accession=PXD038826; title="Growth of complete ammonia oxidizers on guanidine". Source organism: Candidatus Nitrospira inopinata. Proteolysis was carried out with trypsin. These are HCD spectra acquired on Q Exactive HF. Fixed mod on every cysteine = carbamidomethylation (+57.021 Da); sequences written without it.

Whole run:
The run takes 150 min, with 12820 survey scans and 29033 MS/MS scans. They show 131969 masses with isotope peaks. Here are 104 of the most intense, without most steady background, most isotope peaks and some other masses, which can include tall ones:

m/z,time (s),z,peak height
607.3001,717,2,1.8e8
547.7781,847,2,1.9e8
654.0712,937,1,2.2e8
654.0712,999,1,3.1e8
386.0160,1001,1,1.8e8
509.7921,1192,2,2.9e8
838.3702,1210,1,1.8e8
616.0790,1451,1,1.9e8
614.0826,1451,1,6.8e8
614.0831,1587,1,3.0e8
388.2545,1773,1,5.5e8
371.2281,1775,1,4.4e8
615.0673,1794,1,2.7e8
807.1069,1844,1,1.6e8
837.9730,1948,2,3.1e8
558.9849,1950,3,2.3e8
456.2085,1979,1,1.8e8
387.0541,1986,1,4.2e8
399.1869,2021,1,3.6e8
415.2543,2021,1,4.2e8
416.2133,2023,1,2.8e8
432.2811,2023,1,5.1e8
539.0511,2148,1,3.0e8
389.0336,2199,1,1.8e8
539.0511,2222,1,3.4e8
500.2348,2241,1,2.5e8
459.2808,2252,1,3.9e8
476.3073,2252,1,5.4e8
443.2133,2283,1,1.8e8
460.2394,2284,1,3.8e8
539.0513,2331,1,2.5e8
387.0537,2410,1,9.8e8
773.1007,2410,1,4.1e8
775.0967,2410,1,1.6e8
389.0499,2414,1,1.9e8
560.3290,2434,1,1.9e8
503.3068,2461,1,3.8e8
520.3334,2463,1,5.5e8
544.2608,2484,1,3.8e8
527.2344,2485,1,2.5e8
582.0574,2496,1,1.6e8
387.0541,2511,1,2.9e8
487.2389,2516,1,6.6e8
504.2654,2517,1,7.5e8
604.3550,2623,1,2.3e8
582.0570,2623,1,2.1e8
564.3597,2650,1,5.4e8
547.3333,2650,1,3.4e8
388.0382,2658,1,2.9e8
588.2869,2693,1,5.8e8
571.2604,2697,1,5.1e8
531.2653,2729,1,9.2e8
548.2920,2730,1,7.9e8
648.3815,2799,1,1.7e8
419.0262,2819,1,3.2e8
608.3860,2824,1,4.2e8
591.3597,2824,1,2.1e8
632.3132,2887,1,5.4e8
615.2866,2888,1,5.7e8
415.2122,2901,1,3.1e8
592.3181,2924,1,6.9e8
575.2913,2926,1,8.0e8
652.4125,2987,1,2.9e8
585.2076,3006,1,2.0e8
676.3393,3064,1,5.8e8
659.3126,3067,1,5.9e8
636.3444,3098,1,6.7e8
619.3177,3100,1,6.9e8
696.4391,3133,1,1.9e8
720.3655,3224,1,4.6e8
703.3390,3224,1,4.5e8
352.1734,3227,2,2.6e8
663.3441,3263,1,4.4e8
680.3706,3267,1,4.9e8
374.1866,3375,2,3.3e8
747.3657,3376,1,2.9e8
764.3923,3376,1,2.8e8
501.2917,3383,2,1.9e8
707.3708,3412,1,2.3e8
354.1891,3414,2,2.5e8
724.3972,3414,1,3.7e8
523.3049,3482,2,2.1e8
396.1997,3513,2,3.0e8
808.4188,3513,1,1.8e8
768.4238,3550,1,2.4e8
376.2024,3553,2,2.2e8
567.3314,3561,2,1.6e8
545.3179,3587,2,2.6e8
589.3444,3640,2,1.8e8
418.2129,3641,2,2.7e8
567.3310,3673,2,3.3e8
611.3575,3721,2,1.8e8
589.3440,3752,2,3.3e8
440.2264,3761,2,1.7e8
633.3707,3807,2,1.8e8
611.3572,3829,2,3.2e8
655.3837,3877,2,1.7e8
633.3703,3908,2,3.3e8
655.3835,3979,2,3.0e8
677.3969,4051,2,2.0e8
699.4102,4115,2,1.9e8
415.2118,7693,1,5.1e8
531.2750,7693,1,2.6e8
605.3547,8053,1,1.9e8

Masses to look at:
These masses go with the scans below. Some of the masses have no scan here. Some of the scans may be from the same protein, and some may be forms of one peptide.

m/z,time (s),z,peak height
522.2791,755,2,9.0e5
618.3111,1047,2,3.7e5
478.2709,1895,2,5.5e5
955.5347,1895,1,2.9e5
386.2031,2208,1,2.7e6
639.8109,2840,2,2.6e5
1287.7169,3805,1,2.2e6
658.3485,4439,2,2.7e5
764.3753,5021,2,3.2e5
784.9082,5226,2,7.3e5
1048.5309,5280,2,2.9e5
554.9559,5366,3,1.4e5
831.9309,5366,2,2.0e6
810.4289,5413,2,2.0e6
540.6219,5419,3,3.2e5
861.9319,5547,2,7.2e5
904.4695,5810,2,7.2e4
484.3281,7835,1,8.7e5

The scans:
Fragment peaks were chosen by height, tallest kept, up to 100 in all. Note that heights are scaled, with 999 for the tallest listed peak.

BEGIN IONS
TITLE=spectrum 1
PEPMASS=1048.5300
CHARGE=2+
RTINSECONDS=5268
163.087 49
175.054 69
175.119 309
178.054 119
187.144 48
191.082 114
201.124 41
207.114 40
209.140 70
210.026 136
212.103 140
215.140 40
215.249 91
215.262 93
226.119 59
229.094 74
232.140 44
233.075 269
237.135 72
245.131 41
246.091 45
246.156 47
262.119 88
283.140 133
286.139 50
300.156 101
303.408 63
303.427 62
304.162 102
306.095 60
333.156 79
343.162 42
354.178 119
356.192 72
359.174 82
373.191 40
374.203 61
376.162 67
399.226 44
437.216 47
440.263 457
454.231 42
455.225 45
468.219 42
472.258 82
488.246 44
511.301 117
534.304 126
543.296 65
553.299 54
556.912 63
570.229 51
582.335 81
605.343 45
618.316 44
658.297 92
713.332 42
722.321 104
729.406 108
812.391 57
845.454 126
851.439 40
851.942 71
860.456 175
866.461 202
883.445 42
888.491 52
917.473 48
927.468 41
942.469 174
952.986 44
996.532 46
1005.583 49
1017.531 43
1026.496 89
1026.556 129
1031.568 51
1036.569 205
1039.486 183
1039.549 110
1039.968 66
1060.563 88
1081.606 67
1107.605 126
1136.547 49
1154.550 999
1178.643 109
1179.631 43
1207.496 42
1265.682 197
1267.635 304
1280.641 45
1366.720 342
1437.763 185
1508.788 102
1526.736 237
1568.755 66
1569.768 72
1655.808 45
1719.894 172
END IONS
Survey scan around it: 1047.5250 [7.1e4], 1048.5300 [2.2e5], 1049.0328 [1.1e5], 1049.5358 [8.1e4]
Matched peaks: {"y1 +R": 175.119, "y4 +PVY": 534.304, "y5 +A": 605.343, "y8 +SSY": 942.469, "y10 +PD": 1154.550, "y11 +I": 1267.635, "y13 +CV": 1526.736, "b3 +LAD": 300.156, "b4 +V": 399.226, "y9-18": 1039.486, "y10-18": 1136.547, "b5-17": 553.299, "b6-17": 713.332, "internal ADV": 286.139, "internal CVI": 373.191}
Plausible peptides:
1) LADVK[Carbamyl]CVIPDSSYAPVYR (prob. 85%)
Protein: Isocitrate dehydrogenase [NADP] (idh, A0A0S4KL79, Candidatus Nitrospira)

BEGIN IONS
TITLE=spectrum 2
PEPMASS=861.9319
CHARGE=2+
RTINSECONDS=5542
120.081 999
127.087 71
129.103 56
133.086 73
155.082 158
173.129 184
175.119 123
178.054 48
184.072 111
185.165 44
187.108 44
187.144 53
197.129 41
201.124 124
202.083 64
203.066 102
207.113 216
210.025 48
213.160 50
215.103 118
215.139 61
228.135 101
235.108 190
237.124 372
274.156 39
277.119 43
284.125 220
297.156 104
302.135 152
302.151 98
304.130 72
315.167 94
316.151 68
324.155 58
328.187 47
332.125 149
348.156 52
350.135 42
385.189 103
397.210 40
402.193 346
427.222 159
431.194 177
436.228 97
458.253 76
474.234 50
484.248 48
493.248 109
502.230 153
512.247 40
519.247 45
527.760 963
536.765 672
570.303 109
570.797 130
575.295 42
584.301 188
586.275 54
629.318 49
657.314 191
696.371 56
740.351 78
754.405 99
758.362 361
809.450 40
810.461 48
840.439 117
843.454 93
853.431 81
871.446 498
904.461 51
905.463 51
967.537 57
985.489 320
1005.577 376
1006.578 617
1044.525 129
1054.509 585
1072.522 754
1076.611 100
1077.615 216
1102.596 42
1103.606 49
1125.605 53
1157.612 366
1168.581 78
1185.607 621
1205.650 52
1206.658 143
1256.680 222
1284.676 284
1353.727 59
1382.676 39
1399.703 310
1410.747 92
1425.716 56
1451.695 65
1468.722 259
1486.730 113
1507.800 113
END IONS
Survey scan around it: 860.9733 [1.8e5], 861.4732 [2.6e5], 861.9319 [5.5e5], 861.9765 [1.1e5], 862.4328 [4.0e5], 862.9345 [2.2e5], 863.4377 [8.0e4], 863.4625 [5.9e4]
Matched peaks: {"y2 +FA": 237.124, "y3 +S": 324.155, "b3 +[Carbamyl]-AMR": 402.193, "b5 +PS": 586.275, "b6 +A": 657.314, "b7 +T": 758.362, "b8 +L": 871.446, "b8^2": 436.228, "b9 +N": 985.489, "b9^2": 493.248, "b10 +S": 1072.522, "b10^2": 536.765, "b11 +I": 1185.607, "b12 +V": 1284.676, "b13 +D": 1399.703, "b14 +S": 1486.730, "b7-18": 740.351, "b8-18^2": 427.222, "b9-18^2": 484.248, "b10-18": 1054.509, "b10-18^2": 527.760, "b11-17": 1168.581, "b11-18^2": 584.301, "b13-17": 1382.676, "b14-18": 1468.722, "a6": 629.318, "a8": 843.454, "a10": 1044.525, "a11": 1157.612, "a12": 1256.680, "internal SI-28": 173.129, "internal NS-18": 184.072, "internal IV-28": 185.165, "internal VD-28": 187.108, "internal TL-28": 187.144, "internal TL-18": 197.129, "internal SI": 201.124, "internal NS": 202.083, "internal DS": 203.066, "internal SF-28": 207.113, "internal IV": 213.160, "internal VD": 215.103, "internal TL": 215.139, "internal LN": 228.135, "internal SF": 235.108, "internal VDS-18": 284.125, "internal LNS-18": 297.156, "internal VDS": 302.135, "internal LNS": 315.167, "internal IVD": 328.187, "internal DSF-18": 332.125, "internal DSF": 350.135, "immonium F": 120.081}
Plausible peptides:
1) [Carbamyl]-AMRPSATLNSIVDSFA (prob. 80%)
Protein: Isocitrate dehydrogenase [NADP] (idh, A0A0S4KL79, Candidatus Nitrospira), if the peptide is right

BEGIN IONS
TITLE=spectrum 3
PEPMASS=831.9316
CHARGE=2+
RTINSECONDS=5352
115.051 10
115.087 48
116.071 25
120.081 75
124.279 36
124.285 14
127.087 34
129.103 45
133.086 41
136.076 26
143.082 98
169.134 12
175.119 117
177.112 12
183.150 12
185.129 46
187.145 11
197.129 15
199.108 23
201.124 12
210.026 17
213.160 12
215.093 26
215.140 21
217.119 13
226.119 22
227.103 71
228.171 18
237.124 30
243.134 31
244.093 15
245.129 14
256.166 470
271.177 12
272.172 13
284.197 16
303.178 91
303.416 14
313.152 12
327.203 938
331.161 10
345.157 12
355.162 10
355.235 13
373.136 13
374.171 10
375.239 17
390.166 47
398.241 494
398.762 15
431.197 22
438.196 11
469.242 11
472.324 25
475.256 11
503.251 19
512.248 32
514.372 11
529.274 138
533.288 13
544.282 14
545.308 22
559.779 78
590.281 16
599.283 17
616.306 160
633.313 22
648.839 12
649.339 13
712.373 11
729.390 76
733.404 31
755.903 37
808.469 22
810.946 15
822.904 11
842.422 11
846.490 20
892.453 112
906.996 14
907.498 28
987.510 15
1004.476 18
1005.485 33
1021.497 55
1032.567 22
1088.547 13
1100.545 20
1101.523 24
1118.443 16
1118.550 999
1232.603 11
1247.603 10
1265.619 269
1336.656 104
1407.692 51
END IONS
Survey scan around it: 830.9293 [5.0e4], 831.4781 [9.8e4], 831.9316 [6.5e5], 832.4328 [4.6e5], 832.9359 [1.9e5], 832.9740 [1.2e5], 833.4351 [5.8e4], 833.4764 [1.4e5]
Matched peaks: {"y1 +R": 175.119, "y2 +Q": 303.178, "y4 +PE": 529.274, "y5 +S": 616.306, "y6 +L": 729.390, "y7 +Y": 892.453, "y8 +E": 1021.497, "y9 +P": 1118.550, "y9^2": 559.779, "y10 +F": 1265.619, "y10^2": 633.313, "y11 +A": 1336.656, "y12 +A": 1407.692, "b1 +[Carbamyl]-V": 143.082, "b2 +I": 256.166, "b3 +A": 327.203, "b4 +A": 398.241, "b5 +F": 545.308, "y4-17": 512.248, "y5-17": 599.283, "y8-17": 1004.476, "y9-18": 1100.545, "y9-17": 1101.523, "y10-18": 1247.603, "a1": 115.087, "a2": 228.171, "internal IA": 185.129, "internal PE-28": 199.108, "internal LS": 201.124, "internal PE": 227.103, "internal FP": 245.129, "internal PEQ": 355.162, "internal FPE": 374.171, "internal PEY": 390.166, "internal PEYL": 503.251, "internal PEYLS": 590.281, "immonium F": 120.081, "immonium Y": 136.076}
Plausible peptides:
1) [Carbamyl]-VIAAFPEYLSPEQR (prob. 90%)
Protein: Isocitrate dehydrogenase [NADP] (idh, A0A0S4KL79, Candidatus Nitrospira)

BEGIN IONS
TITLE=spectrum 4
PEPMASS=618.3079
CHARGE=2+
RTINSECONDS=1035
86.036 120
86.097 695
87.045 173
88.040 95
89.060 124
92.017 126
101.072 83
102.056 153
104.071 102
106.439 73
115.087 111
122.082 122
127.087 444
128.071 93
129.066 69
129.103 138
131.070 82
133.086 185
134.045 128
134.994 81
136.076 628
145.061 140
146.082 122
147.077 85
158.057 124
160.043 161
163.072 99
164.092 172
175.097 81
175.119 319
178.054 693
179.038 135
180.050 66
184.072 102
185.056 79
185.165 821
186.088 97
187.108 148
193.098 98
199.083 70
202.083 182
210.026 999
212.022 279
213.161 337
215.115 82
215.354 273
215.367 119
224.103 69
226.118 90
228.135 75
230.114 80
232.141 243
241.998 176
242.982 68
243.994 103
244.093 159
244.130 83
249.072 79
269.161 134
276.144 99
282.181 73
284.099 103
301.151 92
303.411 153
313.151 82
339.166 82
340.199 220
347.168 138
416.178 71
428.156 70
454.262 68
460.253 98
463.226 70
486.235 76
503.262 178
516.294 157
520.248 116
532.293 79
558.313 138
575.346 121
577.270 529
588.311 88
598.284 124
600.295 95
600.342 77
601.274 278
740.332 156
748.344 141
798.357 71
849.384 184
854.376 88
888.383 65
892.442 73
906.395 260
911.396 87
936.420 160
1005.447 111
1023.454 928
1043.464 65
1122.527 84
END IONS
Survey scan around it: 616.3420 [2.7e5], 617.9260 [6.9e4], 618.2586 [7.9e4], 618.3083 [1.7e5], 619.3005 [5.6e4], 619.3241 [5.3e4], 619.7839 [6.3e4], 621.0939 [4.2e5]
Matched peaks: {"y1 +R": 175.119, "y2 +G": 232.141, "y3 +D": 347.168, "y4 +I": 460.253, "y5 +Q": 588.311, "y6 +C": 748.344, "y7 +T": 849.384, "y8 +S": 936.420, "y9 +S": 1023.454, "y10 +V": 1122.527, "b2 +IV": 213.161, "y2-17": 215.115, "y9-18": 1005.447, "b3-18": 282.181, "a2": 185.165, "immonium L/I": 86.097, "immonium D": 88.040, "immonium Q": 101.072}
Plausible peptides:
1) IVSSTCQIDGR (prob. 99%)
Protein: Cytokinin riboside 5'-monophosphate phosphoribohydrolase (NITINOP_0860, A0A0S4KU13, Candidatus Nitrospira)

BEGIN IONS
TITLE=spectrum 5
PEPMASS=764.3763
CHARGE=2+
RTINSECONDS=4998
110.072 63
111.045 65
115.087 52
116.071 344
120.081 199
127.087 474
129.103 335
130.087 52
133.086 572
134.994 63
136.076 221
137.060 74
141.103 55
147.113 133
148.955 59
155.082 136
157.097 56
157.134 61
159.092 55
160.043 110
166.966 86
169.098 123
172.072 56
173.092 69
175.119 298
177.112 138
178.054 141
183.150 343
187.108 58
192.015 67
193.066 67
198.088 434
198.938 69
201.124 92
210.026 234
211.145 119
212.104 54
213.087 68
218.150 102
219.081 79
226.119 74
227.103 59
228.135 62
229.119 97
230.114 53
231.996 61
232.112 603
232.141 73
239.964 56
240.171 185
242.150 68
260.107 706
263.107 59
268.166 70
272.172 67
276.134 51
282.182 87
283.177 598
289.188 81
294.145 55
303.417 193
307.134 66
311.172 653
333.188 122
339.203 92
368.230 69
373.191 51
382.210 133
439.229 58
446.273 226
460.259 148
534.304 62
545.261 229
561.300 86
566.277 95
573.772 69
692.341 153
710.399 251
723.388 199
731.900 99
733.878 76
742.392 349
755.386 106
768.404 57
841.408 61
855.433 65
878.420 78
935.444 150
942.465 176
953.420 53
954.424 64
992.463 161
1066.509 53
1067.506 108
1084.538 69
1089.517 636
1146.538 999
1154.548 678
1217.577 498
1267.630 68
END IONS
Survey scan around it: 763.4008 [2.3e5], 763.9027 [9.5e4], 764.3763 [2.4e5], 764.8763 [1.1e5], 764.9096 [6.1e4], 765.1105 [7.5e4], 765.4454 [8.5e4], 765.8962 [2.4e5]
Matched peaks: {"y1 +R": 175.119, "y4 +PVY": 534.304, "y6 +YA": 768.404, "y7 +S": 855.433, "y8 +S": 942.465, "y10 +PD": 1154.548, "y11 +I": 1267.630, "b2 +CV": 260.107, "b3 +I": 373.191, "a2": 232.112, "immonium Y": 136.076}
Plausible peptides:
1) CVIPDSSYAPVYR with an M+1 precursor (prob. 99%)
Protein: Isocitrate dehydrogenase [NADP] (idh, A0A0S4KL79, Candidatus Nitrospira)

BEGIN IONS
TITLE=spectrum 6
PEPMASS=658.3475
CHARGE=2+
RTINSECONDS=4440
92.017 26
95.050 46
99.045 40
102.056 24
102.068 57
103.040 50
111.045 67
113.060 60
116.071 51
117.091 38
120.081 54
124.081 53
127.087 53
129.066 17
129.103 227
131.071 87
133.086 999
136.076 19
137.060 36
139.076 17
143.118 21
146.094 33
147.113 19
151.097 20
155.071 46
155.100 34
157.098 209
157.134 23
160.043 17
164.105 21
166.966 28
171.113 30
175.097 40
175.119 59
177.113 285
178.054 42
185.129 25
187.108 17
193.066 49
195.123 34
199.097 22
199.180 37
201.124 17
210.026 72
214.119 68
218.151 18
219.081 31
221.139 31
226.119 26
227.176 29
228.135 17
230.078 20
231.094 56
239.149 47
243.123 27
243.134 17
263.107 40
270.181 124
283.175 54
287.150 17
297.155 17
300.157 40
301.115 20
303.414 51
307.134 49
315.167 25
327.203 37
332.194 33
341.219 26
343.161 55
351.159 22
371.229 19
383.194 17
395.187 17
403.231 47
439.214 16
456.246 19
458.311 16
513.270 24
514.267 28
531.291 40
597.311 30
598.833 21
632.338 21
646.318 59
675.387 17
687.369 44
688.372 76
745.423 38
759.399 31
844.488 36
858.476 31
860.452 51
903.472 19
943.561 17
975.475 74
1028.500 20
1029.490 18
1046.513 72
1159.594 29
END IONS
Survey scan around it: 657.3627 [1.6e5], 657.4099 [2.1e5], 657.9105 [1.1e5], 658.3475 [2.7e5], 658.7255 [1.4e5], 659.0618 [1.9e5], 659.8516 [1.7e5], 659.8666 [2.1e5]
Matched peaks: {"y1 +K": 147.113, "y2 +A": 218.151, "y3 +N": 332.194, "y4 +A": 403.231, "y5 +Q": 531.291, "y6 +D": 646.318, "y7 +L": 759.399, "y8 +T": 860.452, "y9 +D": 975.475, "y10 +A": 1046.513, "y11 +L": 1159.594, "b1 +[Carbamyl]-I": 157.098, "b2 +L": 270.181, "b3 +A": 341.219, "b4 +D": 456.246, "y2-17": 201.124, "y3-17": 315.167, "y5-17": 514.267, "y10-18": 1028.500, "y10-17": 1029.490, "a1": 129.103, "internal LAD": 300.157}
Plausible peptides:
1) [Carbamyl]-ILADTLDQANAK (prob. 85%)
Protein: Isocitrate dehydrogenase [NADP] (idh, A0A0S4KL79, Candidatus Nitrospira)

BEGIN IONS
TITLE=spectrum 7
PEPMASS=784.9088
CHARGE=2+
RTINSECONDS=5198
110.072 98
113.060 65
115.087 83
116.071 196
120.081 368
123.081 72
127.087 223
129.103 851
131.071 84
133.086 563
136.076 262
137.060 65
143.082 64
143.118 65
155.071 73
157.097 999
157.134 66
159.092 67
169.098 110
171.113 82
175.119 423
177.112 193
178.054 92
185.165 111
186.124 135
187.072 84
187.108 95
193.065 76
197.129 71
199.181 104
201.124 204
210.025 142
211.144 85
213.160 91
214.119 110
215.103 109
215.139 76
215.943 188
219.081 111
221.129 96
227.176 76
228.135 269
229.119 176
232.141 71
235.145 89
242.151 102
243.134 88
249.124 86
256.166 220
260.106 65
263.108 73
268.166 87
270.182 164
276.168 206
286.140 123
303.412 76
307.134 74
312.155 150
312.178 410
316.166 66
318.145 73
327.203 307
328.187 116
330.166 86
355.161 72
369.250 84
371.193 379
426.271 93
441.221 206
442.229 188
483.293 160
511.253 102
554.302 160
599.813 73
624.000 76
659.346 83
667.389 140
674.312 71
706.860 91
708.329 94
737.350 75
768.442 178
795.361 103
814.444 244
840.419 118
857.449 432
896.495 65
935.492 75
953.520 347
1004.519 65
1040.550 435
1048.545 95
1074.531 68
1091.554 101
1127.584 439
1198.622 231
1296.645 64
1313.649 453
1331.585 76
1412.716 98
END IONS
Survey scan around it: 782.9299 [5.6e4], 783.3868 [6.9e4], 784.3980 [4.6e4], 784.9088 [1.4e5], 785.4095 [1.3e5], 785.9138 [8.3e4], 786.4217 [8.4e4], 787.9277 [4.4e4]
Matched peaks: {"y1 +R": 175.119, "y2 +H": 312.178, "y3 +E": 441.221, "y4 +L": 554.302, "y5 +L": 667.389, "y6 +T": 768.442, "y7 +Q": 896.495, "y8 +G": 953.520, "y9 +S": 1040.550, "y10 +S": 1127.584, "y11 +A": 1198.622, "y11^2": 599.813, "y12 +D": 1313.649, "y13 +V": 1412.716, "y13^2": 706.860, "b1 +[Carbamyl]-I": 157.097, "b2 +V": 256.166, "b3 +D": 371.193, "b4 +A": 442.229, "b5-18": 511.253, "a1": 129.103, "internal DA": 187.072, "internal VD-28": 187.108, "internal TL-18": 197.129, "internal LL-28": 199.181, "internal VD": 215.103, "internal TL": 215.139, "internal LL": 227.176, "internal LE": 243.134, "internal VDA": 286.140, "immonium H": 110.072}
Plausible peptides:
1) [Carbamyl]-IVDASSGQTLLEHR (prob. 90%)
Protein: Isocitrate dehydrogenase [NADP] (idh, A0A0S4KL79, Candidatus Nitrospira)

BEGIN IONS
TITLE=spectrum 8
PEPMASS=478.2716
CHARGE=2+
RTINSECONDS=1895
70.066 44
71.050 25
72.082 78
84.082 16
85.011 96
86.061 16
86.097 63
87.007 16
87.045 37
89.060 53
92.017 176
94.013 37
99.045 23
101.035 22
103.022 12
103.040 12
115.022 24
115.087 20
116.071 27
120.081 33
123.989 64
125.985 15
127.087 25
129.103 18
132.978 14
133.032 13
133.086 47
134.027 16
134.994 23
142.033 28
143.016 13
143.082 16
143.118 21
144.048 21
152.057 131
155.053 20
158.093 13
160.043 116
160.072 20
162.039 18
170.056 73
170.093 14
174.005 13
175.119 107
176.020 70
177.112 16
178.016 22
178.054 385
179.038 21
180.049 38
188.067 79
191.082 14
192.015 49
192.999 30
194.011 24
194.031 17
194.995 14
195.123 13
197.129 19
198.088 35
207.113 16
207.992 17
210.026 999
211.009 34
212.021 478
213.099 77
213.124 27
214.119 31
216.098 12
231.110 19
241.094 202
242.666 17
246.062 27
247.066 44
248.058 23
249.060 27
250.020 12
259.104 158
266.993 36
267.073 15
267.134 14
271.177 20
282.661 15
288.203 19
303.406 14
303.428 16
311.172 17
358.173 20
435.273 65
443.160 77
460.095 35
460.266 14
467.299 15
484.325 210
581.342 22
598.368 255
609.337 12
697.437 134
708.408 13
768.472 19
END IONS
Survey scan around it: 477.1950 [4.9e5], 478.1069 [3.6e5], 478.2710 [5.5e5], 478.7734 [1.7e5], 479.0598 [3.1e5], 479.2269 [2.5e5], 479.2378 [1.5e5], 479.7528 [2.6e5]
Matched peaks: {"y1 +R": 175.119, "y2 +L": 288.203, "y4 +PV": 484.325, "y4^2": 242.666, "y5 +N": 598.368, "y6 +V": 697.437, "y7 +A": 768.472, "b1 +[Carbamyl]-G": 101.035, "b2 +S": 188.067, "b3 +A": 259.104, "b4 +V": 358.173, "y1-17": 158.093, "y2-17": 271.177, "y4-17": 467.299, "y5-17": 581.342, "b2-18": 170.056, "b3-18": 241.094, "a2": 160.072, "a3": 231.110, "internal VNP": 311.172, "immonium P": 70.066, "immonium V": 72.082, "immonium L/I": 86.097}
Plausible peptides:
1) [Carbamyl]-GSAVNPVLR (prob. 85%)
Protein: Isocitrate dehydrogenase [NADP] (idh, A0A0S4KL79, Candidatus Nitrospira)

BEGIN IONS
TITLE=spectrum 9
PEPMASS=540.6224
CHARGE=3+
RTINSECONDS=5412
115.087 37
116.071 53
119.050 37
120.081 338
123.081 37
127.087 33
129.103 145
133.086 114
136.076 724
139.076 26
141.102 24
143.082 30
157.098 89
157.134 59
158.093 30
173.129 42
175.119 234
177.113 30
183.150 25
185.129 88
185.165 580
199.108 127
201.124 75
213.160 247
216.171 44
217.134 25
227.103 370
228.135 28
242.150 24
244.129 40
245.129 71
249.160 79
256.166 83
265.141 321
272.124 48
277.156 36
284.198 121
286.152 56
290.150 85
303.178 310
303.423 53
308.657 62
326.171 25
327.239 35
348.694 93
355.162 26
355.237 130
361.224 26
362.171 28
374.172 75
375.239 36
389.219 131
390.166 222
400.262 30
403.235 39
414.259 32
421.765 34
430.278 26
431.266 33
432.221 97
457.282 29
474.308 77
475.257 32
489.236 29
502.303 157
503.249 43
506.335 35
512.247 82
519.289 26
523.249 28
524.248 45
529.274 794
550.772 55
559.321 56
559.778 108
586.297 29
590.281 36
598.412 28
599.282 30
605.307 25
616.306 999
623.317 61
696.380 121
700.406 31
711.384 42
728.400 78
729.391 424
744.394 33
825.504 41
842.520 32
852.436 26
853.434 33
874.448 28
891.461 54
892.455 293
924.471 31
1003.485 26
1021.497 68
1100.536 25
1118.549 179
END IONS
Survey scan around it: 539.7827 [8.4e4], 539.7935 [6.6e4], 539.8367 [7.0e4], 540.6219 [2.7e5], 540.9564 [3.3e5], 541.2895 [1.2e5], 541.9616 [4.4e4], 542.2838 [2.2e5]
Compared with scan 3, the neutral mass is about 43.00 Da lighter. The peaks in common include that scan's y2, y4, y5, y6, y7, y8, y9 and y9^2. Moved by the same mass: scan 3's b2 to 213.160, b3 to 284.198, b4 to 355.237, b5 to 502.303.
Matched peaks: {"y1 +R": 175.119, "y2 +Q": 303.178, "y3 +E": 432.221, "y4 +P": 529.274, "y4^2": 265.141, "y5 +S": 616.306, "y5^2": 308.657, "y6 +L": 729.391, "y7 +Y": 892.455, "y8 +E": 1021.497, "y9 +P": 1118.549, "y9^2": 559.778, "b2 +VI": 213.160, "b3 +A": 284.198, "b4 +A": 355.237, "b5 +F": 502.303, "b7 +PE": 728.400, "b8 +Y": 891.461, "y1-17": 158.093, "y2-17": 286.152, "y4-17": 512.247, "y5-17": 599.282, "y6-18": 711.384, "y7-18": 874.448, "y8-18": 1003.485, "y9-18": 1100.536, "y9-18^2": 550.772, "a2": 185.165, "a4": 327.239, "a5": 474.308, "a7": 700.406, "internal AA-28": 115.087, "internal AA": 143.082, "internal IA-28": 157.134, "internal LS-28": 173.129, "internal IA": 185.129, "internal PE-28": 199.108, "internal LS": 201.124, "internal FP-28": 217.134, "internal PE": 227.103, "internal FP": 245.129, "internal YL-28": 249.160, "internal IAA": 256.166, "internal YL": 277.156, "internal AAF": 290.150, "internal PEQ": 355.162, "internal FPE": 374.172, "internal PEY": 390.166, "internal IAAF": 403.235, "internal PEYL": 503.249, "internal PEYLS": 590.281, "immonium F": 120.081, "immonium Y": 136.076}
Plausible peptides:
1) VIAAFPEYLSPEQR (prob. 99%)
Protein: Isocitrate dehydrogenase [NADP] (idh, A0A0S4KL79, Candidatus Nitrospira)

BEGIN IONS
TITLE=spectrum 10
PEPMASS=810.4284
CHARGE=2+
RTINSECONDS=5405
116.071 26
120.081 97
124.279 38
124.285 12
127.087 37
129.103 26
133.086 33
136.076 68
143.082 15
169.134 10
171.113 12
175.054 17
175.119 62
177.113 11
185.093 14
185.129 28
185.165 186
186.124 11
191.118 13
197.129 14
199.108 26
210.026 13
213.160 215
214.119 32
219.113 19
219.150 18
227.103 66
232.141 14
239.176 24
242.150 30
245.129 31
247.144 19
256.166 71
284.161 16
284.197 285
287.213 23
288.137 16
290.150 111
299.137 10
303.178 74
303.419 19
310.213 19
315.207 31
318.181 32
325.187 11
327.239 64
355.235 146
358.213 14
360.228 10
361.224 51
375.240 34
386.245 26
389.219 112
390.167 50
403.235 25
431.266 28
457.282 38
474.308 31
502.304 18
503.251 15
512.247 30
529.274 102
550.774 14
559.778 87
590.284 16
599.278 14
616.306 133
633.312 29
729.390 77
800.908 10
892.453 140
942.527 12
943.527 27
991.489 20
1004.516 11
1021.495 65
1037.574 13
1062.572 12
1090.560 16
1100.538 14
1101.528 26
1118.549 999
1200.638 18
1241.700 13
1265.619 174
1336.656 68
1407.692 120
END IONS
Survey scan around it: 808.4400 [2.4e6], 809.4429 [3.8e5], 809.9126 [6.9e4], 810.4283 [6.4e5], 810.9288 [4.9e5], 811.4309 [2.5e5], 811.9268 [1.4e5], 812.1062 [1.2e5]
The same neutral mass as scan 9, in a different charge state and at about the same time. The peaks in common include that scan's y2, y4, y5, y6, y7, y8, y9 and y9^2.
Matched peaks: {"y1 +R": 175.119, "y2 +Q": 303.178, "y4 +PE": 529.274, "y5 +S": 616.306, "y6 +L": 729.390, "y7 +Y": 892.453, "y8 +E": 1021.495, "y9 +P": 1118.549, "y9^2": 559.778, "y10 +F": 1265.619, "y10^2": 633.312, "y11 +A": 1336.656, "y12 +A": 1407.692, "b2 +VI": 213.160, "b3 +A": 284.197, "b4 +A": 355.235, "b5 +F": 502.304, "y4-17": 512.247, "y5-17": 599.278, "y9-18": 1100.538, "y9-17": 1101.528, "y9-18^2": 550.774, "a2": 185.165, "a4": 327.239, "a5": 474.308, "internal AA": 143.082, "internal SP": 185.093, "internal IA": 185.129, "internal AF-28": 191.118, "internal PE-28": 199.108, "internal AF": 219.113, "internal PE": 227.103, "internal FP": 245.129, "internal IAA": 256.166, "internal AAF": 290.150, "internal PEY": 390.167, "internal IAAF": 403.235, "internal PEYL": 503.251, "internal PEYLS": 590.284, "immonium F": 120.081, "immonium Y": 136.076}
Plausible peptides:
1) VIAAFPEYLSPEQR (prob. 99%)
Protein: Isocitrate dehydrogenase [NADP] (idh, A0A0S4KL79, Candidatus Nitrospira)

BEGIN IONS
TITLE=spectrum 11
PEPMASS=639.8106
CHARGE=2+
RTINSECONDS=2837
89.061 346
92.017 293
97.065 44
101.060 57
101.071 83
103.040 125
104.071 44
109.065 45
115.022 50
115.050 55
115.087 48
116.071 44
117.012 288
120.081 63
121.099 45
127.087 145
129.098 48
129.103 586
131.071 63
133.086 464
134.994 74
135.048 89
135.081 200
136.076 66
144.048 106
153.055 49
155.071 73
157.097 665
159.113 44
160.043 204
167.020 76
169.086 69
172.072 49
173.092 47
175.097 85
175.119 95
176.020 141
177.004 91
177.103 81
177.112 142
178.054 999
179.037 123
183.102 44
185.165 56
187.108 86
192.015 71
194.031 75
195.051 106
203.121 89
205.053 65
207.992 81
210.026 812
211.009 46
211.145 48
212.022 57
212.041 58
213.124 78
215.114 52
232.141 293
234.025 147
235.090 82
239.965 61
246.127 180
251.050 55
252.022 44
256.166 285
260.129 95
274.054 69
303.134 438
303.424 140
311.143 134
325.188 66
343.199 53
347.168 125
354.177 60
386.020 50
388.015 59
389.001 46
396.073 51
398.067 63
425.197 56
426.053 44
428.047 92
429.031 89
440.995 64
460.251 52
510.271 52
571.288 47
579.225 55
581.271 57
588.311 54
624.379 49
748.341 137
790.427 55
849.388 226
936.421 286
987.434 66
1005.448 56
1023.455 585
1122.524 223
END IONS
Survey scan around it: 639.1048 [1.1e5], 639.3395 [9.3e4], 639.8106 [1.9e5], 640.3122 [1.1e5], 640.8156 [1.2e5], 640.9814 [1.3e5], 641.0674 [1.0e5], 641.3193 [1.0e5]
Against scan 4, the neutral mass is about 43.01 Da heavier. Shared peaks include that scan's y3, y4, y5, y6, y7, y8, y9 and y10. Shifted by that mass: that scan's b2 to 256.166.
Matched peaks: {"y1 +R": 175.119, "y2 +G": 232.141, "y3 +D": 347.168, "y4 +I": 460.251, "y5 +Q": 588.311, "y6 +C": 748.341, "y7 +T": 849.388, "y7^2": 425.197, "y8 +S": 936.421, "y9 +S": 1023.455, "y10 +V": 1122.524, "b1 +[Carbamyl]-I": 157.097, "b2 +V": 256.166, "b3 +S": 343.199, "y2-17": 215.114, "y5-17": 571.288, "y9-18": 1005.448, "b3-18": 325.188, "a1": 129.103, "immonium Q": 101.071}
Plausible peptides:
1) [Carbamyl]-IVSSTCQIDGR (prob. 85%)
Protein: Cytokinin riboside 5'-monophosphate phosphoribohydrolase (NITINOP_0860, A0A0S4KU13, Candidatus Nitrospira)

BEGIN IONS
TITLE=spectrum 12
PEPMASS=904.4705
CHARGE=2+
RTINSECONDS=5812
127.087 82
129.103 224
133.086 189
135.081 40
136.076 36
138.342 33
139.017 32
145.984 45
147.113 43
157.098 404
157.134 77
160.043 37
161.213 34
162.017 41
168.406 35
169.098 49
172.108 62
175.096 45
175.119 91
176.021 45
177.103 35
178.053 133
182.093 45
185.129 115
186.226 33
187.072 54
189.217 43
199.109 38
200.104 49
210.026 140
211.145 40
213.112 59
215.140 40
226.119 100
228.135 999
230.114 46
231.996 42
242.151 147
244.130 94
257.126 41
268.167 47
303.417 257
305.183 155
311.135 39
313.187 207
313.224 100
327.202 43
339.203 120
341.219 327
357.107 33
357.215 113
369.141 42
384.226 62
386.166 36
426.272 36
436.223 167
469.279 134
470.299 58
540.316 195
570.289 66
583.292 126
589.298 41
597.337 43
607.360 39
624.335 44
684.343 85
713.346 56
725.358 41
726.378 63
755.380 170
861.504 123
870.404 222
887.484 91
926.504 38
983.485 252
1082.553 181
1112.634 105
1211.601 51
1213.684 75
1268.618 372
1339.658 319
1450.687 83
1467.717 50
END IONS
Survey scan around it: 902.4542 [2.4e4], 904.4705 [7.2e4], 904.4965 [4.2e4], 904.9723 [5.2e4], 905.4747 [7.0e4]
Matched peaks: {"y1 +K": 147.113, "y3 +SA": 305.183, "y4 +M": 436.223, "y5 +F": 583.292, "y6 +T": 684.343, "y7 +A": 755.380, "y8 +D": 870.404, "y9 +L": 983.485, "y10 +V": 1082.553, "y11 +E": 1211.601, "y12 +G": 1268.618, "y13 +A": 1339.658, "y14 +Q": 1467.717, "b1 +[Carbamyl]-I": 157.098, "b2 +A": 228.135, "b3 +L": 341.219, "b4 +Q": 469.279, "b5 +A": 540.316, "b6 +G": 597.337, "b7 +E": 726.378, "y14-17": 1450.687, "y14-18^2": 725.358, "a1": 129.103, "a3": 313.224, "internal AL-28": 157.134, "internal QA-28": 172.108, "internal AL": 185.129, "internal GE": 187.072, "internal QA": 200.104, "internal LQ": 242.151, "internal QAG": 257.126, "internal ALQ": 313.187, "internal ALQA": 384.226, "internal QAGE": 386.166}
Plausible peptides:
1) [Carbamyl]-IALQAGEVLDATFMSAK (prob. 90%)
Protein: Isocitrate dehydrogenase [NADP] (idh, A0A0S4KL79, Candidatus Nitrospira)

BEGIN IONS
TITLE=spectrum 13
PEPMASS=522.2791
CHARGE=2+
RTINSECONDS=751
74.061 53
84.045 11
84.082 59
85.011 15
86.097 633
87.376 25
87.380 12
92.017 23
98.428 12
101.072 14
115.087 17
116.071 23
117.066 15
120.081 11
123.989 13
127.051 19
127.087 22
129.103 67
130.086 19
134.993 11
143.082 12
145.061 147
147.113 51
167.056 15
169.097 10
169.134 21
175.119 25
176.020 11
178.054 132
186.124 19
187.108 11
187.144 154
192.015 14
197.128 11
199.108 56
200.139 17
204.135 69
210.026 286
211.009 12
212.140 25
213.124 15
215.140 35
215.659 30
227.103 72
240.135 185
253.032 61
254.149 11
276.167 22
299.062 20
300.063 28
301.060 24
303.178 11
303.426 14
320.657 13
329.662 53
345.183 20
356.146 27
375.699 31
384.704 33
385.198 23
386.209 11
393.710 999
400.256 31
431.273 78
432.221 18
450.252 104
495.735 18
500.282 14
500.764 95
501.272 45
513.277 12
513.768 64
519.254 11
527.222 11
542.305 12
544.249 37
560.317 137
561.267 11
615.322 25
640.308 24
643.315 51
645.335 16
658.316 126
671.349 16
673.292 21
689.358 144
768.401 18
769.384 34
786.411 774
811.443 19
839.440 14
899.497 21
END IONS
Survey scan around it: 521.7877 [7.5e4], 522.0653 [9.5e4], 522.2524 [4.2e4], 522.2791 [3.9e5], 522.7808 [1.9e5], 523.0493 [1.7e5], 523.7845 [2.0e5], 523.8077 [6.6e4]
Matched peaks: {"y1 +K": 147.113, "y3 +QR": 431.273, "y4 +E": 560.317, "y5 +E": 689.358, "y5^2": 345.183, "y6 +P": 786.411, "y6^2": 393.710, "y7 +L": 899.497, "y7^2": 450.252, "b1 +[Carbamyl]-T": 145.061, "y1-18": 129.103, "y1-17": 130.086, "y4-18": 542.305, "y5-18": 671.349, "y6-18": 768.401, "y6-17": 769.384, "y6-18^2": 384.704, "y6-17^2": 385.198, "b2-18": 240.135, "a1": 117.066, "precursor-18^2": 513.277, "precursor-17^2": 513.768, "internal PE-28": 199.108, "internal PE": 227.103, "internal PEE": 356.146, "internal PEEQR": 640.308, "immonium T": 74.061, "immonium E-18": 84.045, "immonium K-17": 84.082, "immonium L/I": 86.097, "immonium Q": 101.072}
Plausible peptides:
1) [Carbamyl]-TLPEEQRK (prob. 90%)
Protein: Isocitrate dehydrogenase [NADP] (idh, A0A0S4KL79, Candidatus Nitrospira)

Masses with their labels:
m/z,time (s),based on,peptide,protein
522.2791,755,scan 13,[Carbamyl]-TLPEEQRK,idh
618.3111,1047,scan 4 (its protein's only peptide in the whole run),IVSSTCQIDGR,Cytokinin riboside 5'-monophosphate phosphoribohydrolase (A0A0S4KU13) (rests on one peptide)
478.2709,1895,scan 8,[Carbamyl]-GSAVNPVLR,idh
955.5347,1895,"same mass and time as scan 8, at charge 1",[Carbamyl]-GSAVNPVLR,idh
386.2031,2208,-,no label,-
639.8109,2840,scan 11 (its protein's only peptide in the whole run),[Carbamyl]-IVSSTCQIDGR,Cytokinin riboside 5'-monophosphate phosphoribohydrolase (A0A0S4KU13) (rests on one peptide)
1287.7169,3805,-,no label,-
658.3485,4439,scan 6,[Carbamyl]-ILADTLDQANAK,idh
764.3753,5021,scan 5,CVIPDSSYAPVYR with an M+1 precursor,idh
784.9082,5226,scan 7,[Carbamyl]-IVDASSGQTLLEHR,idh
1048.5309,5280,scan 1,LADVK[Carbamyl]CVIPDSSYAPVYR,idh
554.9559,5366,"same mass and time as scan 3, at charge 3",[Carbamyl]-VIAAFPEYLSPEQR,idh
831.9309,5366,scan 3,[Carbamyl]-VIAAFPEYLSPEQR,idh
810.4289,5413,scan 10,VIAAFPEYLSPEQR,idh
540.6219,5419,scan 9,VIAAFPEYLSPEQR,idh
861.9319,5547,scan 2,[Carbamyl]-AMRPSATLNSIVDSFA (uncertain),"idh, if the peptide is right"
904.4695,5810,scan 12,[Carbamyl]-IALQAGEVLDATFMSAK,idh
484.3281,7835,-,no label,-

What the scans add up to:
- Scans 1, 3, 5, 6, 7, 8, 9, 10, 12 and 13: 8 peptides of Isocitrate dehydrogenase [NADP] (idh, A0A0S4KL79, Candidatus Nitrospira). These scans cover residues 49-62, 132-140, 215-231, 307-314, 371-388, 438-451 and 630-641 of its 743 residues. Scan 2 may belong here too.